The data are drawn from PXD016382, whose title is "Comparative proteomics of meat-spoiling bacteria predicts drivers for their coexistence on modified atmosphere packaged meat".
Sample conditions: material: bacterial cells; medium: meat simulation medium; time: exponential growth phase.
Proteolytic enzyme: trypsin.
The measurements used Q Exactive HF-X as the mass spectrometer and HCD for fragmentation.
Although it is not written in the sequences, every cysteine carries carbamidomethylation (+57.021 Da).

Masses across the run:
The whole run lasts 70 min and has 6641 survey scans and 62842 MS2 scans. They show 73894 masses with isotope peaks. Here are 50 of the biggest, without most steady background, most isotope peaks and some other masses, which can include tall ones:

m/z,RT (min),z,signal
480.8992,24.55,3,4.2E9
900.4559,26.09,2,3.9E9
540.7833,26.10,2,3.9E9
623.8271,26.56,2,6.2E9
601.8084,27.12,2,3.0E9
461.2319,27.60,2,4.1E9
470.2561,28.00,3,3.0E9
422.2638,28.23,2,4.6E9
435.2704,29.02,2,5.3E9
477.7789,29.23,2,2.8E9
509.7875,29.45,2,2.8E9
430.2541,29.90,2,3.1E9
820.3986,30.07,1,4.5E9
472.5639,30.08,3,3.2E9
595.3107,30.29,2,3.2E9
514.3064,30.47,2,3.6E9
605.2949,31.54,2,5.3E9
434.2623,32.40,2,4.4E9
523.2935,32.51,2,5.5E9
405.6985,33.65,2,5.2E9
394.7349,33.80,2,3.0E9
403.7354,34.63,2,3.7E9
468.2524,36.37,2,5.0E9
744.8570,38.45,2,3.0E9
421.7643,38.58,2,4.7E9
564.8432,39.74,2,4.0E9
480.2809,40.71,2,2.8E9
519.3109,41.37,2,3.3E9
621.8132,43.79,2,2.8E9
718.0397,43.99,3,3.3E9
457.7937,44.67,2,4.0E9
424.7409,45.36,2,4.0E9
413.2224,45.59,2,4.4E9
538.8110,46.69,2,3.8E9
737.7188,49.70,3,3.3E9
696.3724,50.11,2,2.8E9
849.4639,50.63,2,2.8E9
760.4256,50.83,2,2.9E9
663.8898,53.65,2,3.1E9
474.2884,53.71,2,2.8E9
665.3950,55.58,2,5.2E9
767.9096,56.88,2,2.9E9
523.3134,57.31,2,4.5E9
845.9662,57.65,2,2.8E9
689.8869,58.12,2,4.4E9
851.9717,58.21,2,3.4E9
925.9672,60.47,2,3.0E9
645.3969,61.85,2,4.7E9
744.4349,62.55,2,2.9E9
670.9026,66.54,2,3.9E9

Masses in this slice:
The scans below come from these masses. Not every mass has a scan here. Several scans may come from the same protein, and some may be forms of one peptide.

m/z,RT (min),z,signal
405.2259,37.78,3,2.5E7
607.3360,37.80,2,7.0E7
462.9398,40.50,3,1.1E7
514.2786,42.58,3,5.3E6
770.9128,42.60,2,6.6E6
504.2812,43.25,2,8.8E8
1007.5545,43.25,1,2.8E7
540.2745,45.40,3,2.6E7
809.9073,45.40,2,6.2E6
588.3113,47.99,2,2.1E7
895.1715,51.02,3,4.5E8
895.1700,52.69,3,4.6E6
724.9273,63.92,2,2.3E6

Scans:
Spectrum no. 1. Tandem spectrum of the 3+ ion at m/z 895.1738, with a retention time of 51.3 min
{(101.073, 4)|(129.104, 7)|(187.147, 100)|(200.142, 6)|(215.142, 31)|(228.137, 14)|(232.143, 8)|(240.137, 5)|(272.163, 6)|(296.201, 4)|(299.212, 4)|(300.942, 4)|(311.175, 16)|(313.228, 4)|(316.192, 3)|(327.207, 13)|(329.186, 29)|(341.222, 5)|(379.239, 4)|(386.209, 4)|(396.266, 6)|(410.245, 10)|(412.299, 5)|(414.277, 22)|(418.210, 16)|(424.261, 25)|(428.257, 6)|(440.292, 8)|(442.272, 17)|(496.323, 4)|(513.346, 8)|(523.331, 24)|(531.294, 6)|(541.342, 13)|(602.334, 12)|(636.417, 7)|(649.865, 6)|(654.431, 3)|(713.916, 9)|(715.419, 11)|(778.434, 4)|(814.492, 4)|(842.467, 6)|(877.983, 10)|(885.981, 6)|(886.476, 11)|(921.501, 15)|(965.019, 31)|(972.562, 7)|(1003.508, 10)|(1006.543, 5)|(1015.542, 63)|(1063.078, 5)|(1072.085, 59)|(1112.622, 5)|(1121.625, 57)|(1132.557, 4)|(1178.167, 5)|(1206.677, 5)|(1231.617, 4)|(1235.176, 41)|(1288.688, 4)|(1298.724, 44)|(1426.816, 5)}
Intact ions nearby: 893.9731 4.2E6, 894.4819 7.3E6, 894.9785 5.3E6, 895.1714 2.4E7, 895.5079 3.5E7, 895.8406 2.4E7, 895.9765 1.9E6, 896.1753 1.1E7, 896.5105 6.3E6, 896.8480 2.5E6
Peptide: TIGGIVLTSSAQEKPQTGTVIAIGEGR, probability 99%
Source protein: Co-chaperonin GroES (groES, A0AAW9JQ77)
Matched peaks:
{(101.073, 4) <Q immonium>|(129.104, 7) <?>|(187.147, 100) <a2>|(200.142, 6) <?>|(215.142, 31) <b2>|(228.137, 14) <int IGG>|(232.143, 8) <y2>|(240.137, 5) <?>|(272.163, 6) <b3>|(296.201, 4) <?>|(299.212, 4) <?>|(300.942, 4) <?>|(311.175, 16) <b4-H2O>|(313.228, 4) <?>|(316.192, 3) <?>|(327.207, 13) <int GGIV>|(329.186, 29) <b4>|(341.222, 5) <int IGGI>|(379.239, 4) <?>|(386.209, 4) <int QEK>|(396.266, 6) <?>|(410.245, 10) <?>|(412.299, 5) <?>|(414.277, 22) <a5>|(418.210, 16) <y4>|(424.261, 25) <b5-H2O>|(428.257, 6) <?>|(440.292, 8) <?>|(442.272, 17) <b5>|(496.323, 4) <?>|(513.346, 8) <a6>|(523.331, 24) <b6-H2O>|(531.294, 6) <y5>|(541.342, 13) <b6>|(602.334, 12) <y6>|(636.417, 7) <b7-H2O>|(649.865, 6) <y13++>|(654.431, 3) <b7>|(713.916, 9) <y14++>|(715.419, 11) <y7>|(778.434, 4) <y15++>|(814.492, 4) <y8>|(842.467, 6) <y16++>|(877.983, 10) <y17++>|(885.981, 6) <?>|(886.476, 11) <?>|(921.501, 15) <y18++>|(965.019, 31) <y19++>|(972.562, 7) <y10>|(1003.508, 10) <?>|(1006.543, 5) <y20-H2O++>|(1015.542, 63) <y20++>|(1063.078, 5) <y21-H2O++>|(1072.085, 59) <y21++>|(1112.622, 5) <y22-H2O++>|(1121.625, 57) <y22++>|(1132.557, 4) <?>|(1178.167, 5) <y23++>|(1206.677, 5) <y24++>|(1231.617, 4) <?>|(1235.176, 41) <y25++>|(1288.688, 4) <?>|(1298.724, 44) <y13>|(1426.816, 5) <y14>}

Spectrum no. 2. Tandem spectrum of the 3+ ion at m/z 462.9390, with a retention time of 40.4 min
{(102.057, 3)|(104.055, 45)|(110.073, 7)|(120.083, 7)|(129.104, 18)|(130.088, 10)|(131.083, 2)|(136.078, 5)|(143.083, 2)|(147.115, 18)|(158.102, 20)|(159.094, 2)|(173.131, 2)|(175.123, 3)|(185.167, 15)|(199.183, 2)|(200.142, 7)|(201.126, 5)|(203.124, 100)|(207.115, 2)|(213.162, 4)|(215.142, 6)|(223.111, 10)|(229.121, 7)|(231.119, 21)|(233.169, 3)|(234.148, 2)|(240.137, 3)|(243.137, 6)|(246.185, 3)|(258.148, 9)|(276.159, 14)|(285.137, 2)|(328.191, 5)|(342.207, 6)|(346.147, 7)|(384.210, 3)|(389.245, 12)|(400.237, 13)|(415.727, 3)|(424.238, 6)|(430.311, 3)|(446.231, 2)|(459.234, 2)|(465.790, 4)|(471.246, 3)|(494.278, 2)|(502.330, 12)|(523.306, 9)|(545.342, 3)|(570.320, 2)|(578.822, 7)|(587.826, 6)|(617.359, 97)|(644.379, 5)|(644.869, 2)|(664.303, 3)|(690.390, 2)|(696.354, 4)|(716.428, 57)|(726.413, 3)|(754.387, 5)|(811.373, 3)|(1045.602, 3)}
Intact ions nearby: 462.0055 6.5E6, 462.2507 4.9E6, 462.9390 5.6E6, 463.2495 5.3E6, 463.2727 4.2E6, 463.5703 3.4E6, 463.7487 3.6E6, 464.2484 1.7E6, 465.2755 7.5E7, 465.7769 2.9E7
Peptide: VLEN(+0.98)GTKVDIAVK, probability 90%
Source protein: Co-chaperonin GroES (groES, A0AAW9JQ77)
Matched peaks:
{(102.057, 3) <E immonium>|(104.055, 45) <?>|(110.073, 7) <?>|(120.083, 7) <?>|(129.104, 18) <y1-H2O>|(130.088, 10) <y1-NH3>|(131.083, 2) <?>|(136.078, 5) <?>|(143.083, 2) <?>|(147.115, 18) <y1>|(158.102, 20) <?>|(159.094, 2) <?>|(173.131, 2) <?>|(175.123, 3) <?>|(185.167, 15) <a2>|(199.183, 2) <?>|(200.142, 7) <?>|(201.126, 5) <?>|(203.124, 100) <?>|(207.115, 2) <?>|(213.162, 4) <b2>|(215.142, 6) <?>|(223.111, 10) <?>|(229.121, 7) <?>|(231.119, 21) <?>|(233.169, 3) <?>|(234.148, 2) <?>|(240.137, 3) <?>|(243.137, 6) <?>|(246.185, 3) <y2>|(258.148, 9) <?>|(276.159, 14) <?>|(285.137, 2) <?>|(328.191, 5) <?>|(342.207, 6) <b3>|(346.147, 7) <?>|(384.210, 3) <?>|(389.245, 12) <?>|(400.237, 13) <?>|(415.727, 3) <?>|(424.238, 6) <?>|(430.311, 3) <y4>|(446.231, 2) <?>|(459.234, 2) <?>|(465.790, 4) <y9++>|(471.246, 3) <?>|(494.278, 2) <?>|(502.330, 12) <?>|(523.306, 9) <y10++>|(545.342, 3) <y5>|(570.320, 2) <?>|(578.822, 7) <y11-H2O++>|(587.826, 6) <y11++>|(617.359, 97) <?>|(644.379, 5) <?>|(644.869, 2) <?>|(664.303, 3) <?>|(690.390, 2) <?>|(696.354, 4) <?>|(716.428, 57) <?>|(726.413, 3) <?>|(754.387, 5) <?>|(811.373, 3) <?>|(1045.602, 3) <y10>}

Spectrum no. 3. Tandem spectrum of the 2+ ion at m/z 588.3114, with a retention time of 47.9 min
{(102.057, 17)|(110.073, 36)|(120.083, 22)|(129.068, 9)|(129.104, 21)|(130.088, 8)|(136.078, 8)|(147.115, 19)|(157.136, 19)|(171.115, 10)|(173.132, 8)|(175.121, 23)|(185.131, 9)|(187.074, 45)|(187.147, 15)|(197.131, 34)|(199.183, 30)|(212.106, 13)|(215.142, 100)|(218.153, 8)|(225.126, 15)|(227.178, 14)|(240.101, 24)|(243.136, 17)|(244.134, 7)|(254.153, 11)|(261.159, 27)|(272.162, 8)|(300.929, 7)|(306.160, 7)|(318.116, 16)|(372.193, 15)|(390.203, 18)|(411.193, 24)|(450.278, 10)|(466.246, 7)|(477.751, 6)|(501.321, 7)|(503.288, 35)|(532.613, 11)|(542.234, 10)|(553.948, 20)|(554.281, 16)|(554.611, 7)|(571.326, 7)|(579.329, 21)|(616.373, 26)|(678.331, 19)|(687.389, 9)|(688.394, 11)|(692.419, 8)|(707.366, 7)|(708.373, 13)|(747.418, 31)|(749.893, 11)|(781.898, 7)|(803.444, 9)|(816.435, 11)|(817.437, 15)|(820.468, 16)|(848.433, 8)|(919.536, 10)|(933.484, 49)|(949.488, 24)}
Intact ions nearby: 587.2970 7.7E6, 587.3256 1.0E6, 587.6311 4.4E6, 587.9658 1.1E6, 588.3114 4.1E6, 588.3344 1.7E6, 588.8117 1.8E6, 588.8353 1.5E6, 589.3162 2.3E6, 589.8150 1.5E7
Peptide: EIGEMLLENK, probability 99%
Source protein: Cyclic-di-AMP-binding protein CbpB (cbpB, A0AAW9JP17)
Matched peaks:
{(102.057, 17) <a1>|(110.073, 36) <?>|(120.083, 22) <?>|(129.068, 9) <?>|(129.104, 21) <y1-H2O>|(130.088, 8) <y1-NH3>|(136.078, 8) <?>|(147.115, 19) <y1>|(157.136, 19) <?>|(171.115, 10) <?>|(173.132, 8) <?>|(175.121, 23) <?>|(185.131, 9) <?>|(187.074, 45) <?>|(187.147, 15) <?>|(197.131, 34) <?>|(199.183, 30) <?>|(212.106, 13) <?>|(215.142, 100) <a2>|(218.153, 8) <?>|(225.126, 15) <b2-H2O>|(227.178, 14) <?>|(240.101, 24) <?>|(243.136, 17) <b2>|(244.134, 7) <y2-NH3>|(254.153, 11) <?>|(261.159, 27) <y2>|(272.162, 8) <a3>|(300.929, 7) <?>|(306.160, 7) <?>|(318.116, 16) <int GEM>|(372.193, 15) <y3-H2O>|(390.203, 18) <y3>|(411.193, 24) <b4-H2O>|(450.278, 10) <?>|(466.246, 7) <?>|(477.751, 6) <?>|(501.321, 7) <?>|(503.288, 35) <y4>|(532.613, 11) <?>|(542.234, 10) <b5-H2O>|(553.948, 20) <?>|(554.281, 16) <?>|(554.611, 7) <?>|(571.326, 7) <?>|(579.329, 21) <?>|(616.373, 26) <y5>|(678.331, 19) <?>|(687.389, 9) <?>|(688.394, 11) <?>|(692.419, 8) <?>|(707.366, 7) <?>|(708.373, 13) <?>|(747.418, 31) <y6>|(749.893, 11) <?>|(781.898, 7) <?>|(803.444, 9) <?>|(816.435, 11) <?>|(817.437, 15) <?>|(820.468, 16) <?>|(848.433, 8) <?>|(919.536, 10) <?>|(933.484, 49) <y8>|(949.488, 24) <?>}

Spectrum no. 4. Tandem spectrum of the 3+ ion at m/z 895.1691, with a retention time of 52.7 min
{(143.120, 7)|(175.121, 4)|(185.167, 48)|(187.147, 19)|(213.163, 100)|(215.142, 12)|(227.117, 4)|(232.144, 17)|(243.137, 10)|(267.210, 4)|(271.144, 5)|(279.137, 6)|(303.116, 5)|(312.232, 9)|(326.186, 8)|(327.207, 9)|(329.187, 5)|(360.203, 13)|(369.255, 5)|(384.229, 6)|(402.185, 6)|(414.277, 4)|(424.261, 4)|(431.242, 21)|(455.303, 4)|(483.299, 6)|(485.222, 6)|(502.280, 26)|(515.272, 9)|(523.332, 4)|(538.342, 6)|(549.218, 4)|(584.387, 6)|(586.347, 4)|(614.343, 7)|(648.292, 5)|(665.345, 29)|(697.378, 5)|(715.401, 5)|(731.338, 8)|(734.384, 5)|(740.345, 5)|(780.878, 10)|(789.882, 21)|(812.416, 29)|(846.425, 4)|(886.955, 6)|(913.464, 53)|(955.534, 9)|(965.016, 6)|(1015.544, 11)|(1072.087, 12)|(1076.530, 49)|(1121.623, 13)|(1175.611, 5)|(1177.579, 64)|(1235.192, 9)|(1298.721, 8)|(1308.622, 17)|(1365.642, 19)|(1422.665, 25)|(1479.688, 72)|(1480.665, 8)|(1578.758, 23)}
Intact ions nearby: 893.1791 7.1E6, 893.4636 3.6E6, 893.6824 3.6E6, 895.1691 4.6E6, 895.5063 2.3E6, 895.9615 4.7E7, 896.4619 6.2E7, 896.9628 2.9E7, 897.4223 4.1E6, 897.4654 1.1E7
The same precursor as scan 1. The peaks in common include scan 1's b4, y2, y13, y19++, y20++, y21++, y22++ and y25++.
Peptide: TIGGIVLTSSAQEKPQTGTVIAIGEGR, probability 90%
Source protein: Co-chaperonin GroES (groES, A0AAW9JQ77)
Matched peaks:
{(143.120, 7) <?>|(175.121, 4) <y1>|(185.167, 48) <?>|(187.147, 19) <a2>|(213.163, 100) <?>|(215.142, 12) <b2>|(227.117, 4) <?>|(232.144, 17) <y2>|(243.137, 10) <?>|(267.210, 4) <?>|(271.144, 5) <?>|(279.137, 6) <?>|(303.116, 5) <?>|(312.232, 9) <?>|(326.186, 8) <?>|(327.207, 9) <?>|(329.187, 5) <b4>|(360.203, 13) <?>|(369.255, 5) <?>|(384.229, 6) <?>|(402.185, 6) <?>|(414.277, 4) <?>|(424.261, 4) <b5-H2O>|(431.242, 21) <?>|(455.303, 4) <?>|(483.299, 6) <?>|(485.222, 6) <?>|(502.280, 26) <?>|(515.272, 9) <?>|(523.332, 4) <b6-H2O>|(538.342, 6) <?>|(549.218, 4) <?>|(584.387, 6) <?>|(586.347, 4) <?>|(614.343, 7) <?>|(648.292, 5) <?>|(665.345, 29) <?>|(697.378, 5) <?>|(715.401, 5) <?>|(731.338, 8) <?>|(734.384, 5) <?>|(740.345, 5) <?>|(780.878, 10) <?>|(789.882, 21) <?>|(812.416, 29) <?>|(846.425, 4) <?>|(886.955, 6) <?>|(913.464, 53) <?>|(955.534, 9) <y10-NH3>|(965.016, 6) <y19++>|(1015.544, 11) <y20++>|(1072.087, 12) <y21++>|(1076.530, 49) <?>|(1121.623, 13) <y22++>|(1175.611, 5) <?>|(1177.579, 64) <?>|(1235.192, 9) <y25++>|(1298.721, 8) <y13>|(1308.622, 17) <?>|(1365.642, 19) <?>|(1422.665, 25) <?>|(1479.688, 72) <?>|(1480.665, 8) <?>|(1578.758, 23) <?>}
Likely co-fragmented peptide: VLVGGGMTYTFYAAQGR, 2+, precursor 895.96. Ions: b2 at 213.163, b3 at 312.232, y3 at 360.203, b4 at 369.255, y4 at 431.242, b6 at 483.299, y5 at 502.280, b7 at 614.343, y6 at 665.345, y7 at 812.416, y8 at 913.464, y9 at 1076.530, y10 at 1177.579, y11 at 1308.622, y12 at 1365.642, y13 at 1422.665, y14 at 1479.688, y15 at 1578.758

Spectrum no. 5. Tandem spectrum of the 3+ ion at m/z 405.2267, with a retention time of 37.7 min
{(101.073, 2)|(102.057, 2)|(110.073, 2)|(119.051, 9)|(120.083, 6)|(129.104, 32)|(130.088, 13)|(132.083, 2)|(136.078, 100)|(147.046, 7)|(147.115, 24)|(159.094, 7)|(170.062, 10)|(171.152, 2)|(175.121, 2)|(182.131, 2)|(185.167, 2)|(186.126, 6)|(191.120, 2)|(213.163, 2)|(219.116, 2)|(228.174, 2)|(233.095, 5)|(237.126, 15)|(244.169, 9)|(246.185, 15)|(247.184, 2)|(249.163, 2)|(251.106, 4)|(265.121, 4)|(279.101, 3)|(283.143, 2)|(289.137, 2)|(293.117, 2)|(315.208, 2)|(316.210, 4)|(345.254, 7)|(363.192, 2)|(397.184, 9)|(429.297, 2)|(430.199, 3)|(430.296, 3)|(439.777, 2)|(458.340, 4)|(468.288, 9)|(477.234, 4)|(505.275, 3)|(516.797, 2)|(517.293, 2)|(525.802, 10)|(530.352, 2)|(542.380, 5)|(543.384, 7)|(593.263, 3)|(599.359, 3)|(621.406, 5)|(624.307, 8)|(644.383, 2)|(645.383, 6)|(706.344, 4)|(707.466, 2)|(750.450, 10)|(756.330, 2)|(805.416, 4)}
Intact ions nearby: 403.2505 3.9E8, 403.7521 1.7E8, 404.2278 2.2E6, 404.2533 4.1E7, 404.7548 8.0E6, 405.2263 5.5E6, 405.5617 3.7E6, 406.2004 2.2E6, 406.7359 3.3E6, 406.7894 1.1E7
Peptide: YDGKEYLVVK, probability 99%
Source protein: Co-chaperonin GroES (groES, A0AAW9JQ77)
Matched peaks:
{(101.073, 2) <?>|(102.057, 2) <E immonium>|(110.073, 2) <?>|(119.051, 9) <?>|(120.083, 6) <?>|(129.104, 32) <y1-H2O>|(130.088, 13) <y1-NH3>|(132.083, 2) <?>|(136.078, 100) <Y immonium>|(147.046, 7) <?>|(147.115, 24) <y1>|(159.094, 7) <?>|(170.062, 10) <?>|(171.152, 2) <?>|(175.121, 2) <?>|(182.131, 2) <?>|(185.167, 2) <int LV-CO>|(186.126, 6) <int GK>|(191.120, 2) <?>|(213.163, 2) <int LV>|(219.116, 2) <?>|(228.174, 2) <y2-H2O>|(233.095, 5) <?>|(237.126, 15) <?>|(244.169, 9) <?>|(246.185, 15) <y2>|(247.184, 2) <?>|(249.163, 2) <?>|(251.106, 4) <a2>|(265.121, 4) <int EY-CO>|(279.101, 3) <b2>|(283.143, 2) <?>|(289.137, 2) <?>|(293.117, 2) <int EY>|(315.208, 2) <?>|(316.210, 4) <?>|(345.254, 7) <y3>|(363.192, 2) <?>|(397.184, 9) <?>|(429.297, 2) <?>|(430.199, 3) <int DGKE>|(430.296, 3) <?>|(439.777, 2) <y7++>|(458.340, 4) <y4>|(468.288, 9) <y8++>|(477.234, 4) <?>|(505.275, 3) <int EYLV>|(516.797, 2) <y9-H2O++>|(517.293, 2) <y9-NH3++>|(525.802, 10) <y9++>|(530.352, 2) <?>|(542.380, 5) <?>|(543.384, 7) <?>|(593.263, 3) <b5>|(599.359, 3) <?>|(621.406, 5) <y5>|(624.307, 8) <?>|(644.383, 2) <?>|(645.383, 6) <?>|(706.344, 4) <?>|(707.466, 2) <?>|(750.450, 10) <y6>|(756.330, 2) <b6>|(805.416, 4) <?>}

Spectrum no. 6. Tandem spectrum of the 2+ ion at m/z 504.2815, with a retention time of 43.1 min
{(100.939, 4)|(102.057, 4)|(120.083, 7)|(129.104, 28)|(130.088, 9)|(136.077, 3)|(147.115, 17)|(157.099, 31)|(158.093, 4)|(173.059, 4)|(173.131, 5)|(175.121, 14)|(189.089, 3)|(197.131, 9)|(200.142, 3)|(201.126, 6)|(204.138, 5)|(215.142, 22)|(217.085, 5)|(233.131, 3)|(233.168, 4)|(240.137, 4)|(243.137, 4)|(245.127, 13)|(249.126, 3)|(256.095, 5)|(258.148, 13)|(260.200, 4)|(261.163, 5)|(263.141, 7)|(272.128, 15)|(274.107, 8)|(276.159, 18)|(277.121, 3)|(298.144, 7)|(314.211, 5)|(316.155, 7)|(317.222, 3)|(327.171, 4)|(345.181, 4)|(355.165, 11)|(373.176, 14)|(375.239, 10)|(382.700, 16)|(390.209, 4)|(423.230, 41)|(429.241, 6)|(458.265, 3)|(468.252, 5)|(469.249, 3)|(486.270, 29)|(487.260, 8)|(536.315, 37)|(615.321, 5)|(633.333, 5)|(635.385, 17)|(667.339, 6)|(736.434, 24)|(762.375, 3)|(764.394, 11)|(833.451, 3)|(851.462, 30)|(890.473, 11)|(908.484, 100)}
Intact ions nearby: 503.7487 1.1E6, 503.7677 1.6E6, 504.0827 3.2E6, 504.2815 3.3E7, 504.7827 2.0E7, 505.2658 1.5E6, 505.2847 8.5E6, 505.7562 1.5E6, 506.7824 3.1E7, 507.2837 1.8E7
Peptide: VGDTVLFEK, probability 99%
Source protein: Co-chaperonin GroES (groES, A0AAW9JQ77)
Matched peaks:
{(100.939, 4) <?>|(102.057, 4) <E immonium>|(120.083, 7) <F immonium>|(129.104, 28) <a2>|(130.088, 9) <y1-NH3>|(136.077, 3) <?>|(147.115, 17) <y1>|(157.099, 31) <b2>|(158.093, 4) <?>|(173.059, 4) <int GD>|(173.131, 5) <int TV-CO>|(175.121, 14) <?>|(189.089, 3) <int DT-CO>|(197.131, 9) <?>|(200.142, 3) <?>|(201.126, 6) <int TV>|(204.138, 5) <?>|(215.142, 22) <?>|(217.085, 5) <int DT>|(233.131, 3) <?>|(233.168, 4) <int LF-CO>|(240.137, 4) <?>|(243.137, 4) <?>|(245.127, 13) <?>|(249.126, 3) <int FE-CO>|(256.095, 5) <int GDT-H2O>|(258.148, 13) <y2-H2O>|(260.200, 4) <?>|(261.163, 5) <int LF>|(263.141, 7) <?>|(272.128, 15) <b3>|(274.107, 8) <int GDT>|(276.159, 18) <y2>|(277.121, 3) <int FE>|(298.144, 7) <int DTV-H2O>|(314.211, 5) <int TVL>|(316.155, 7) <int DTV>|(317.222, 3) <?>|(327.171, 4) <?>|(345.181, 4) <a4>|(355.165, 11) <b4-H2O>|(373.176, 14) <b4>|(375.239, 10) <?>|(382.700, 16) <?>|(390.209, 4) <int LFE>|(423.230, 41) <y3>|(429.241, 6) <int DTVL>|(458.265, 3) <?>|(468.252, 5) <?>|(469.249, 3) <?>|(486.270, 29) <?>|(487.260, 8) <?>|(536.315, 37) <y4>|(615.321, 5) <?>|(633.333, 5) <?>|(635.385, 17) <y5>|(667.339, 6) <?>|(736.434, 24) <y6>|(762.375, 3) <?>|(764.394, 11) <?>|(833.451, 3) <y7-H2O>|(851.462, 30) <y7>|(890.473, 11) <y8-H2O>|(908.484, 100) <y8>}

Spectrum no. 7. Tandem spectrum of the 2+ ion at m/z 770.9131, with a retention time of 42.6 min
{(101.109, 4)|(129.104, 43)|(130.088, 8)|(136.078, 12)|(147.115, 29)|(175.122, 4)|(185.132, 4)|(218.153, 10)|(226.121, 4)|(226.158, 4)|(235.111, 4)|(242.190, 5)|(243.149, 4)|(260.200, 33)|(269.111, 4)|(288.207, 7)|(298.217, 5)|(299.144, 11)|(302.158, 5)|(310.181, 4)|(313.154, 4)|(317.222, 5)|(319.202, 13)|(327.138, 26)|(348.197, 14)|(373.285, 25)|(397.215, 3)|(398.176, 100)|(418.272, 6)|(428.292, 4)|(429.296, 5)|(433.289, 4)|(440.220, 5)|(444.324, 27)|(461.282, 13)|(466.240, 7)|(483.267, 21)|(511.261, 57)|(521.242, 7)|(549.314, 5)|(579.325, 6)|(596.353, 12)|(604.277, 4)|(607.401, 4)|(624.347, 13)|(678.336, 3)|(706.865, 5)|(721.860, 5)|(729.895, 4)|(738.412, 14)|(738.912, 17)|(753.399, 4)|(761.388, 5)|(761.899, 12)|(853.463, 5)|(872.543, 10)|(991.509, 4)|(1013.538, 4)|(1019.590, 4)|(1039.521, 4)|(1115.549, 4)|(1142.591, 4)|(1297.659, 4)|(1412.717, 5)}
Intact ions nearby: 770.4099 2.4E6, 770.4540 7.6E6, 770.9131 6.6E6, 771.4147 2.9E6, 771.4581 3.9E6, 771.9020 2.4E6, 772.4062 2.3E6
Peptide: KPSITNFNELSYK, probability 95%
Source protein: Undecaprenyl-diphosphatase (uppP, A0AAW9JXG2)
Matched peaks:
{(101.109, 4) <a1>|(129.104, 43) <y1-H2O>|(130.088, 8) <y1-NH3>|(136.078, 12) <Y immonium>|(147.115, 29) <y1>|(175.122, 4) <?>|(185.132, 4) <?>|(218.153, 10) <?>|(226.121, 4) <?>|(226.158, 4) <b2>|(235.111, 4) <?>|(242.190, 5) <?>|(243.149, 4) <?>|(260.200, 33) <?>|(269.111, 4) <?>|(288.207, 7) <?>|(298.217, 5) <?>|(299.144, 11) <?>|(302.158, 5) <?>|(310.181, 4) <y2>|(313.154, 4) <?>|(317.222, 5) <?>|(319.202, 13) <?>|(327.138, 26) <?>|(348.197, 14) <?>|(373.285, 25) <?>|(397.215, 3) <y3>|(398.176, 100) <?>|(418.272, 6) <?>|(428.292, 4) <?>|(429.296, 5) <?>|(433.289, 4) <?>|(440.220, 5) <?>|(444.324, 27) <?>|(461.282, 13) <?>|(466.240, 7) <?>|(483.267, 21) <?>|(511.261, 57) <?>|(521.242, 7) <?>|(549.314, 5) <?>|(579.325, 6) <?>|(596.353, 12) <?>|(604.277, 4) <?>|(607.401, 4) <?>|(624.347, 13) <b6-NH3>|(678.336, 3) <?>|(706.865, 5) <y12++>|(721.860, 5) <?>|(729.895, 4) <?>|(738.412, 14) <?>|(738.912, 17) <?>|(753.399, 4) <y6>|(761.388, 5) <?>|(761.899, 12) <p-H2O++>|(853.463, 5) <?>|(872.543, 10) <?>|(991.509, 4) <?>|(1013.538, 4) <b9-H2O>|(1019.590, 4) <?>|(1039.521, 4) <?>|(1115.549, 4) <y9>|(1142.591, 4) <?>|(1297.659, 4) <y11-H2O>|(1412.717, 5) <y12>}
Likely co-fragmented peptide: KNYDM(+15.99)PIIMVTAK, 2+, precursor 770.40. Ions: y2 at 218.153, b2 at 243.149, y3 at 319.202, y4 at 418.272, b4 at 521.242, y5 at 549.314, y8 at 872.543, b8 at 991.509

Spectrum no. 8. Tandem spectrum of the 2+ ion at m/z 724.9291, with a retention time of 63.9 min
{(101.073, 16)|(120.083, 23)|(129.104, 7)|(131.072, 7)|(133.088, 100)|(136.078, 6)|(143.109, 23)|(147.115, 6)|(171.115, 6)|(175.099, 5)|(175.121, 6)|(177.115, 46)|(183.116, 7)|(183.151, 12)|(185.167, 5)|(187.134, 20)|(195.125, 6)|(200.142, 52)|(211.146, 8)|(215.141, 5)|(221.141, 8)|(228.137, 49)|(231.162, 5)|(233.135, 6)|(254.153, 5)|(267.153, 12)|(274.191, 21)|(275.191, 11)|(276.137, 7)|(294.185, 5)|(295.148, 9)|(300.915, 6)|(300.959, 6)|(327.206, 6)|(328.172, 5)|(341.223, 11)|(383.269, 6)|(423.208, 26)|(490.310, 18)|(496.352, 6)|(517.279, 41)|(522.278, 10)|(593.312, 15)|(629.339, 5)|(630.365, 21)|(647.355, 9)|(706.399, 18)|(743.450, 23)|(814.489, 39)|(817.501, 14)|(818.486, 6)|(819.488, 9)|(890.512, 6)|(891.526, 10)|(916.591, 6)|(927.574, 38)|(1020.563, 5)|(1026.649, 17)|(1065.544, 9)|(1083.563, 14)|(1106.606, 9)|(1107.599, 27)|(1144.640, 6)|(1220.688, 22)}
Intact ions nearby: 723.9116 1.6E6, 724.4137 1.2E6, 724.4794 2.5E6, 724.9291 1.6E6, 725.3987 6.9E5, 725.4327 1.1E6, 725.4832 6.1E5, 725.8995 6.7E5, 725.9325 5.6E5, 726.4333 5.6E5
Peptide: FFQVLALIPGTSR, probability 99%
Source protein: Undecaprenyl-diphosphatase (uppP, A0AAW9JXG2)
Matched peaks:
{(101.073, 16) <Q immonium>|(120.083, 23) <F immonium>|(129.104, 7) <?>|(131.072, 7) <?>|(133.088, 100) <?>|(136.078, 6) <?>|(143.109, 23) <?>|(147.115, 6) <?>|(171.115, 6) <?>|(175.099, 5) <?>|(175.121, 6) <y1>|(177.115, 46) <?>|(183.116, 7) <?>|(183.151, 12) <?>|(185.167, 5) <?>|(187.134, 20) <?>|(195.125, 6) <?>|(200.142, 52) <?>|(211.146, 8) <?>|(215.141, 5) <?>|(221.141, 8) <?>|(228.137, 49) <?>|(231.162, 5) <?>|(233.135, 6) <?>|(254.153, 5) <?>|(267.153, 12) <a2>|(274.191, 21) <?>|(275.191, 11) <?>|(276.137, 7) <?>|(294.185, 5) <?>|(295.148, 9) <b2>|(300.915, 6) <?>|(300.959, 6) <?>|(327.206, 6) <?>|(328.172, 5) <?>|(341.223, 11) <int QVL>|(383.269, 6) <?>|(423.208, 26) <b3>|(490.310, 18) <?>|(496.352, 6) <?>|(517.279, 41) <y5>|(522.278, 10) <b4>|(593.312, 15) <?>|(629.339, 5) <?>|(630.365, 21) <y6>|(647.355, 9) <?>|(706.399, 18) <b6>|(743.450, 23) <y7>|(814.489, 39) <y8>|(817.501, 14) <?>|(818.486, 6) <?>|(819.488, 9) <b7>|(890.512, 6) <?>|(891.526, 10) <?>|(916.591, 6) <?>|(927.574, 38) <y9>|(1020.563, 5) <?>|(1026.649, 17) <y10>|(1065.544, 9) <?>|(1083.563, 14) <?>|(1106.606, 9) <?>|(1107.599, 27) <?>|(1144.640, 6) <?>|(1220.688, 22) <?>}

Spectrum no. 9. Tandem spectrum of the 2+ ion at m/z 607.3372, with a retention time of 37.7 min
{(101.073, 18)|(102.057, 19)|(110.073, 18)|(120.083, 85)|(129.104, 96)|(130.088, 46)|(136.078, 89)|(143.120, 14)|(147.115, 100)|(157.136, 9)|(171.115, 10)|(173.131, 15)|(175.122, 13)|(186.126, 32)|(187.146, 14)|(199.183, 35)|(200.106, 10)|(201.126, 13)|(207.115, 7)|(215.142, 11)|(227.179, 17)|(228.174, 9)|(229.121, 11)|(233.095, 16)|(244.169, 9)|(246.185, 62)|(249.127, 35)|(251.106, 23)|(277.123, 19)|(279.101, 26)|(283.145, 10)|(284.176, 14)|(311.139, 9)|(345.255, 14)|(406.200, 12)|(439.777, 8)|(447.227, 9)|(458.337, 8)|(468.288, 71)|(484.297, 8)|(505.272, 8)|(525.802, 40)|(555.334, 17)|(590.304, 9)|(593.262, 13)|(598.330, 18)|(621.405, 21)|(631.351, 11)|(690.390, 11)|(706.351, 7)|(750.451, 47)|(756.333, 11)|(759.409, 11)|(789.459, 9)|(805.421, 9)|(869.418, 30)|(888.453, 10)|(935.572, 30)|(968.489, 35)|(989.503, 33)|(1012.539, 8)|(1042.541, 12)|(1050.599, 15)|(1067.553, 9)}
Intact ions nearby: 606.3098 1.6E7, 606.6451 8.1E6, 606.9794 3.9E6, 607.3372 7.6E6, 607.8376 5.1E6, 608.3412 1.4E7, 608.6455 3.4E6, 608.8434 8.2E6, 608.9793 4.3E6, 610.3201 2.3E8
The same neutral mass as scan 5, in a different charge state and at about the same time. Recurring here: scan 5's y2, y3, y4, y5, y6, y7++, y8++ and y9++.
Peptide: YDGKEYLVVK, probability 99%
Source protein: Co-chaperonin GroES (groES, A0AAW9JQ77)
Matched peaks:
{(101.073, 18) <?>|(102.057, 19) <E immonium>|(110.073, 18) <?>|(120.083, 85) <?>|(129.104, 96) <y1-H2O>|(130.088, 46) <y1-NH3>|(136.078, 89) <Y immonium>|(143.120, 14) <?>|(147.115, 100) <y1>|(157.136, 9) <?>|(171.115, 10) <?>|(173.131, 15) <?>|(175.122, 13) <?>|(186.126, 32) <int GK>|(187.146, 14) <?>|(199.183, 35) <?>|(200.106, 10) <?>|(201.126, 13) <?>|(207.115, 7) <?>|(215.142, 11) <?>|(227.179, 17) <?>|(228.174, 9) <y2-H2O>|(229.121, 11) <?>|(233.095, 16) <?>|(244.169, 9) <?>|(246.185, 62) <y2>|(249.127, 35) <?>|(251.106, 23) <a2>|(277.123, 19) <?>|(279.101, 26) <b2>|(283.145, 10) <?>|(284.176, 14) <?>|(311.139, 9) <?>|(345.255, 14) <y3>|(406.200, 12) <int EYL>|(439.777, 8) <y7++>|(447.227, 9) <?>|(458.337, 8) <y4>|(468.288, 71) <y8++>|(484.297, 8) <?>|(505.272, 8) <int EYLV>|(525.802, 40) <y9++>|(555.334, 17) <?>|(590.304, 9) <?>|(593.262, 13) <b5>|(598.330, 18) <p-H2O++>|(621.405, 21) <y5>|(631.351, 11) <?>|(690.390, 11) <?>|(706.351, 7) <?>|(750.451, 47) <y6>|(756.333, 11) <b6>|(759.409, 11) <?>|(789.459, 9) <?>|(805.421, 9) <?>|(869.418, 30) <b7>|(888.453, 10) <?>|(935.572, 30) <y8>|(968.489, 35) <b8>|(989.503, 33) <?>|(1012.539, 8) <?>|(1042.541, 12) <?>|(1050.599, 15) <y9>|(1067.553, 9) <b9>}

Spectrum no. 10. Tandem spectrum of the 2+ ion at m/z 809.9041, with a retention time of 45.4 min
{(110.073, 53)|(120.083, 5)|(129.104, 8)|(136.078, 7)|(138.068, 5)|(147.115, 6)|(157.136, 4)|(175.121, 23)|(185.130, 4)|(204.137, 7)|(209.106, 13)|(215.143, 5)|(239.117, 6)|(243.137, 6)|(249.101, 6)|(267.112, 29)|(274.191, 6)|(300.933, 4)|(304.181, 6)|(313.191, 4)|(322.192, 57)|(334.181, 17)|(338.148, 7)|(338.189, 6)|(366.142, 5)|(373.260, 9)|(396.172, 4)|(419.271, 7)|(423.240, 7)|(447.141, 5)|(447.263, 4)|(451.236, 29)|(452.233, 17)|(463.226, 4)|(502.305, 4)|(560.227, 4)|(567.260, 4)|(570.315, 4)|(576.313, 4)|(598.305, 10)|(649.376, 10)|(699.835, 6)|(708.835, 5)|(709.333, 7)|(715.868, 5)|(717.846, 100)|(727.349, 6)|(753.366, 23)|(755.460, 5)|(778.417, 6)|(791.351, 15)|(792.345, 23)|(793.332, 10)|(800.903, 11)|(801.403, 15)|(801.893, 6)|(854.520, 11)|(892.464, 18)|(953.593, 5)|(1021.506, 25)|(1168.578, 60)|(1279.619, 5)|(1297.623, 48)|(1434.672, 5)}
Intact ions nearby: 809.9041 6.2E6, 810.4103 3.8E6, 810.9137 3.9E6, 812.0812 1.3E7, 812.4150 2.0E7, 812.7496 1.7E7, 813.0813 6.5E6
Peptide: IAHEFENEFEVVR, probability 99%
Source protein: Cyclic-di-AMP-binding protein CbpB (cbpB, A0AAW9JP17)
Matched peaks:
{(110.073, 53) <H immonium>|(120.083, 5) <F immonium>|(129.104, 8) <?>|(136.078, 7) <?>|(138.068, 5) <?>|(147.115, 6) <?>|(157.136, 4) <a2>|(175.121, 23) <y1>|(185.130, 4) <b2>|(204.137, 7) <?>|(209.106, 13) <int AH>|(215.143, 5) <?>|(239.117, 6) <int HE-CO>|(243.137, 6) <?>|(249.101, 6) <int HE-H2O>|(267.112, 29) <int HE>|(274.191, 6) <y2>|(300.933, 4) <?>|(304.181, 6) <b3-H2O>|(313.191, 4) <?>|(322.192, 57) <b3>|(334.181, 17) <?>|(338.148, 7) <int AHE>|(338.189, 6) <?>|(366.142, 5) <?>|(373.260, 9) <y3>|(396.172, 4) <?>|(419.271, 7) <?>|(423.240, 7) <a4>|(447.141, 5) <?>|(447.263, 4) <?>|(451.236, 29) <b4>|(452.233, 17) <?>|(463.226, 4) <?>|(502.305, 4) <y4>|(560.227, 4) <?>|(567.260, 4) <?>|(570.315, 4) <?>|(576.313, 4) <?>|(598.305, 10) <b5>|(649.376, 10) <y5>|(699.835, 6) <?>|(708.835, 5) <y11-H2O++>|(709.333, 7) <b6-H2O>|(715.868, 5) <?>|(717.846, 100) <y11++>|(727.349, 6) <b6>|(753.366, 23) <y12++>|(755.460, 5) <?>|(778.417, 6) <y6>|(791.351, 15) <?>|(792.345, 23) <?>|(793.332, 10) <?>|(800.903, 11) <p-H2O++>|(801.403, 15) <p-H2O++ isotope>|(801.893, 6) <?>|(854.520, 11) <?>|(892.464, 18) <y7>|(953.593, 5) <?>|(1021.506, 25) <y8>|(1168.578, 60) <y9>|(1279.619, 5) <y10-H2O>|(1297.623, 48) <y10>|(1434.672, 5) <y11>}

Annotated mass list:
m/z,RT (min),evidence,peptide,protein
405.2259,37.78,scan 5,YDGKEYLVVK,groES
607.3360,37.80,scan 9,YDGKEYLVVK,groES
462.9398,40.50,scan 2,VLEN(+0.98)GTKVDIAVK,groES
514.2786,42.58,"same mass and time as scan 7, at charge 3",KPSITNFNELSYK,uppP
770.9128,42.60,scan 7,KPSITNFNELSYK,uppP
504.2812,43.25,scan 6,VGDTVLFEK,groES
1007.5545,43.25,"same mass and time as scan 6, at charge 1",VGDTVLFEK,groES
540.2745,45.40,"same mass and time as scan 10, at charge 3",IAHEFENEFEVVR,cbpB
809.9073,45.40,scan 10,IAHEFENEFEVVR,cbpB
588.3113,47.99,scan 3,EIGEMLLENK,cbpB
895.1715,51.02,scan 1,TIGGIVLTSSAQEKPQTGTVIAIGEGR,groES
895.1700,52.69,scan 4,TIGGIVLTSSAQEKPQTGTVIAIGEGR,groES
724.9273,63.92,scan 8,FFQVLALIPGTSR,uppP

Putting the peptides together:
- Scans 1, 2, 4, 5, 6 and 9: 4 peptides of Co-chaperonin GroES (groES, A0AAW9JQ77). These scans cover residues 20-68 and 76-85 of its 94 residues.
- Scans 3 and 10: 2 peptides of Cyclic-di-AMP-binding protein CbpB (cbpB, A0AAW9JP17). These scans cover residues 5-14 and 141-153 of its 166 residues.
- Scans 7 and 8: 2 peptides of Undecaprenyl-diphosphatase (uppP, A0AAW9JXG2). These scans cover residues 141-153 and 160-172 of its 274 residues.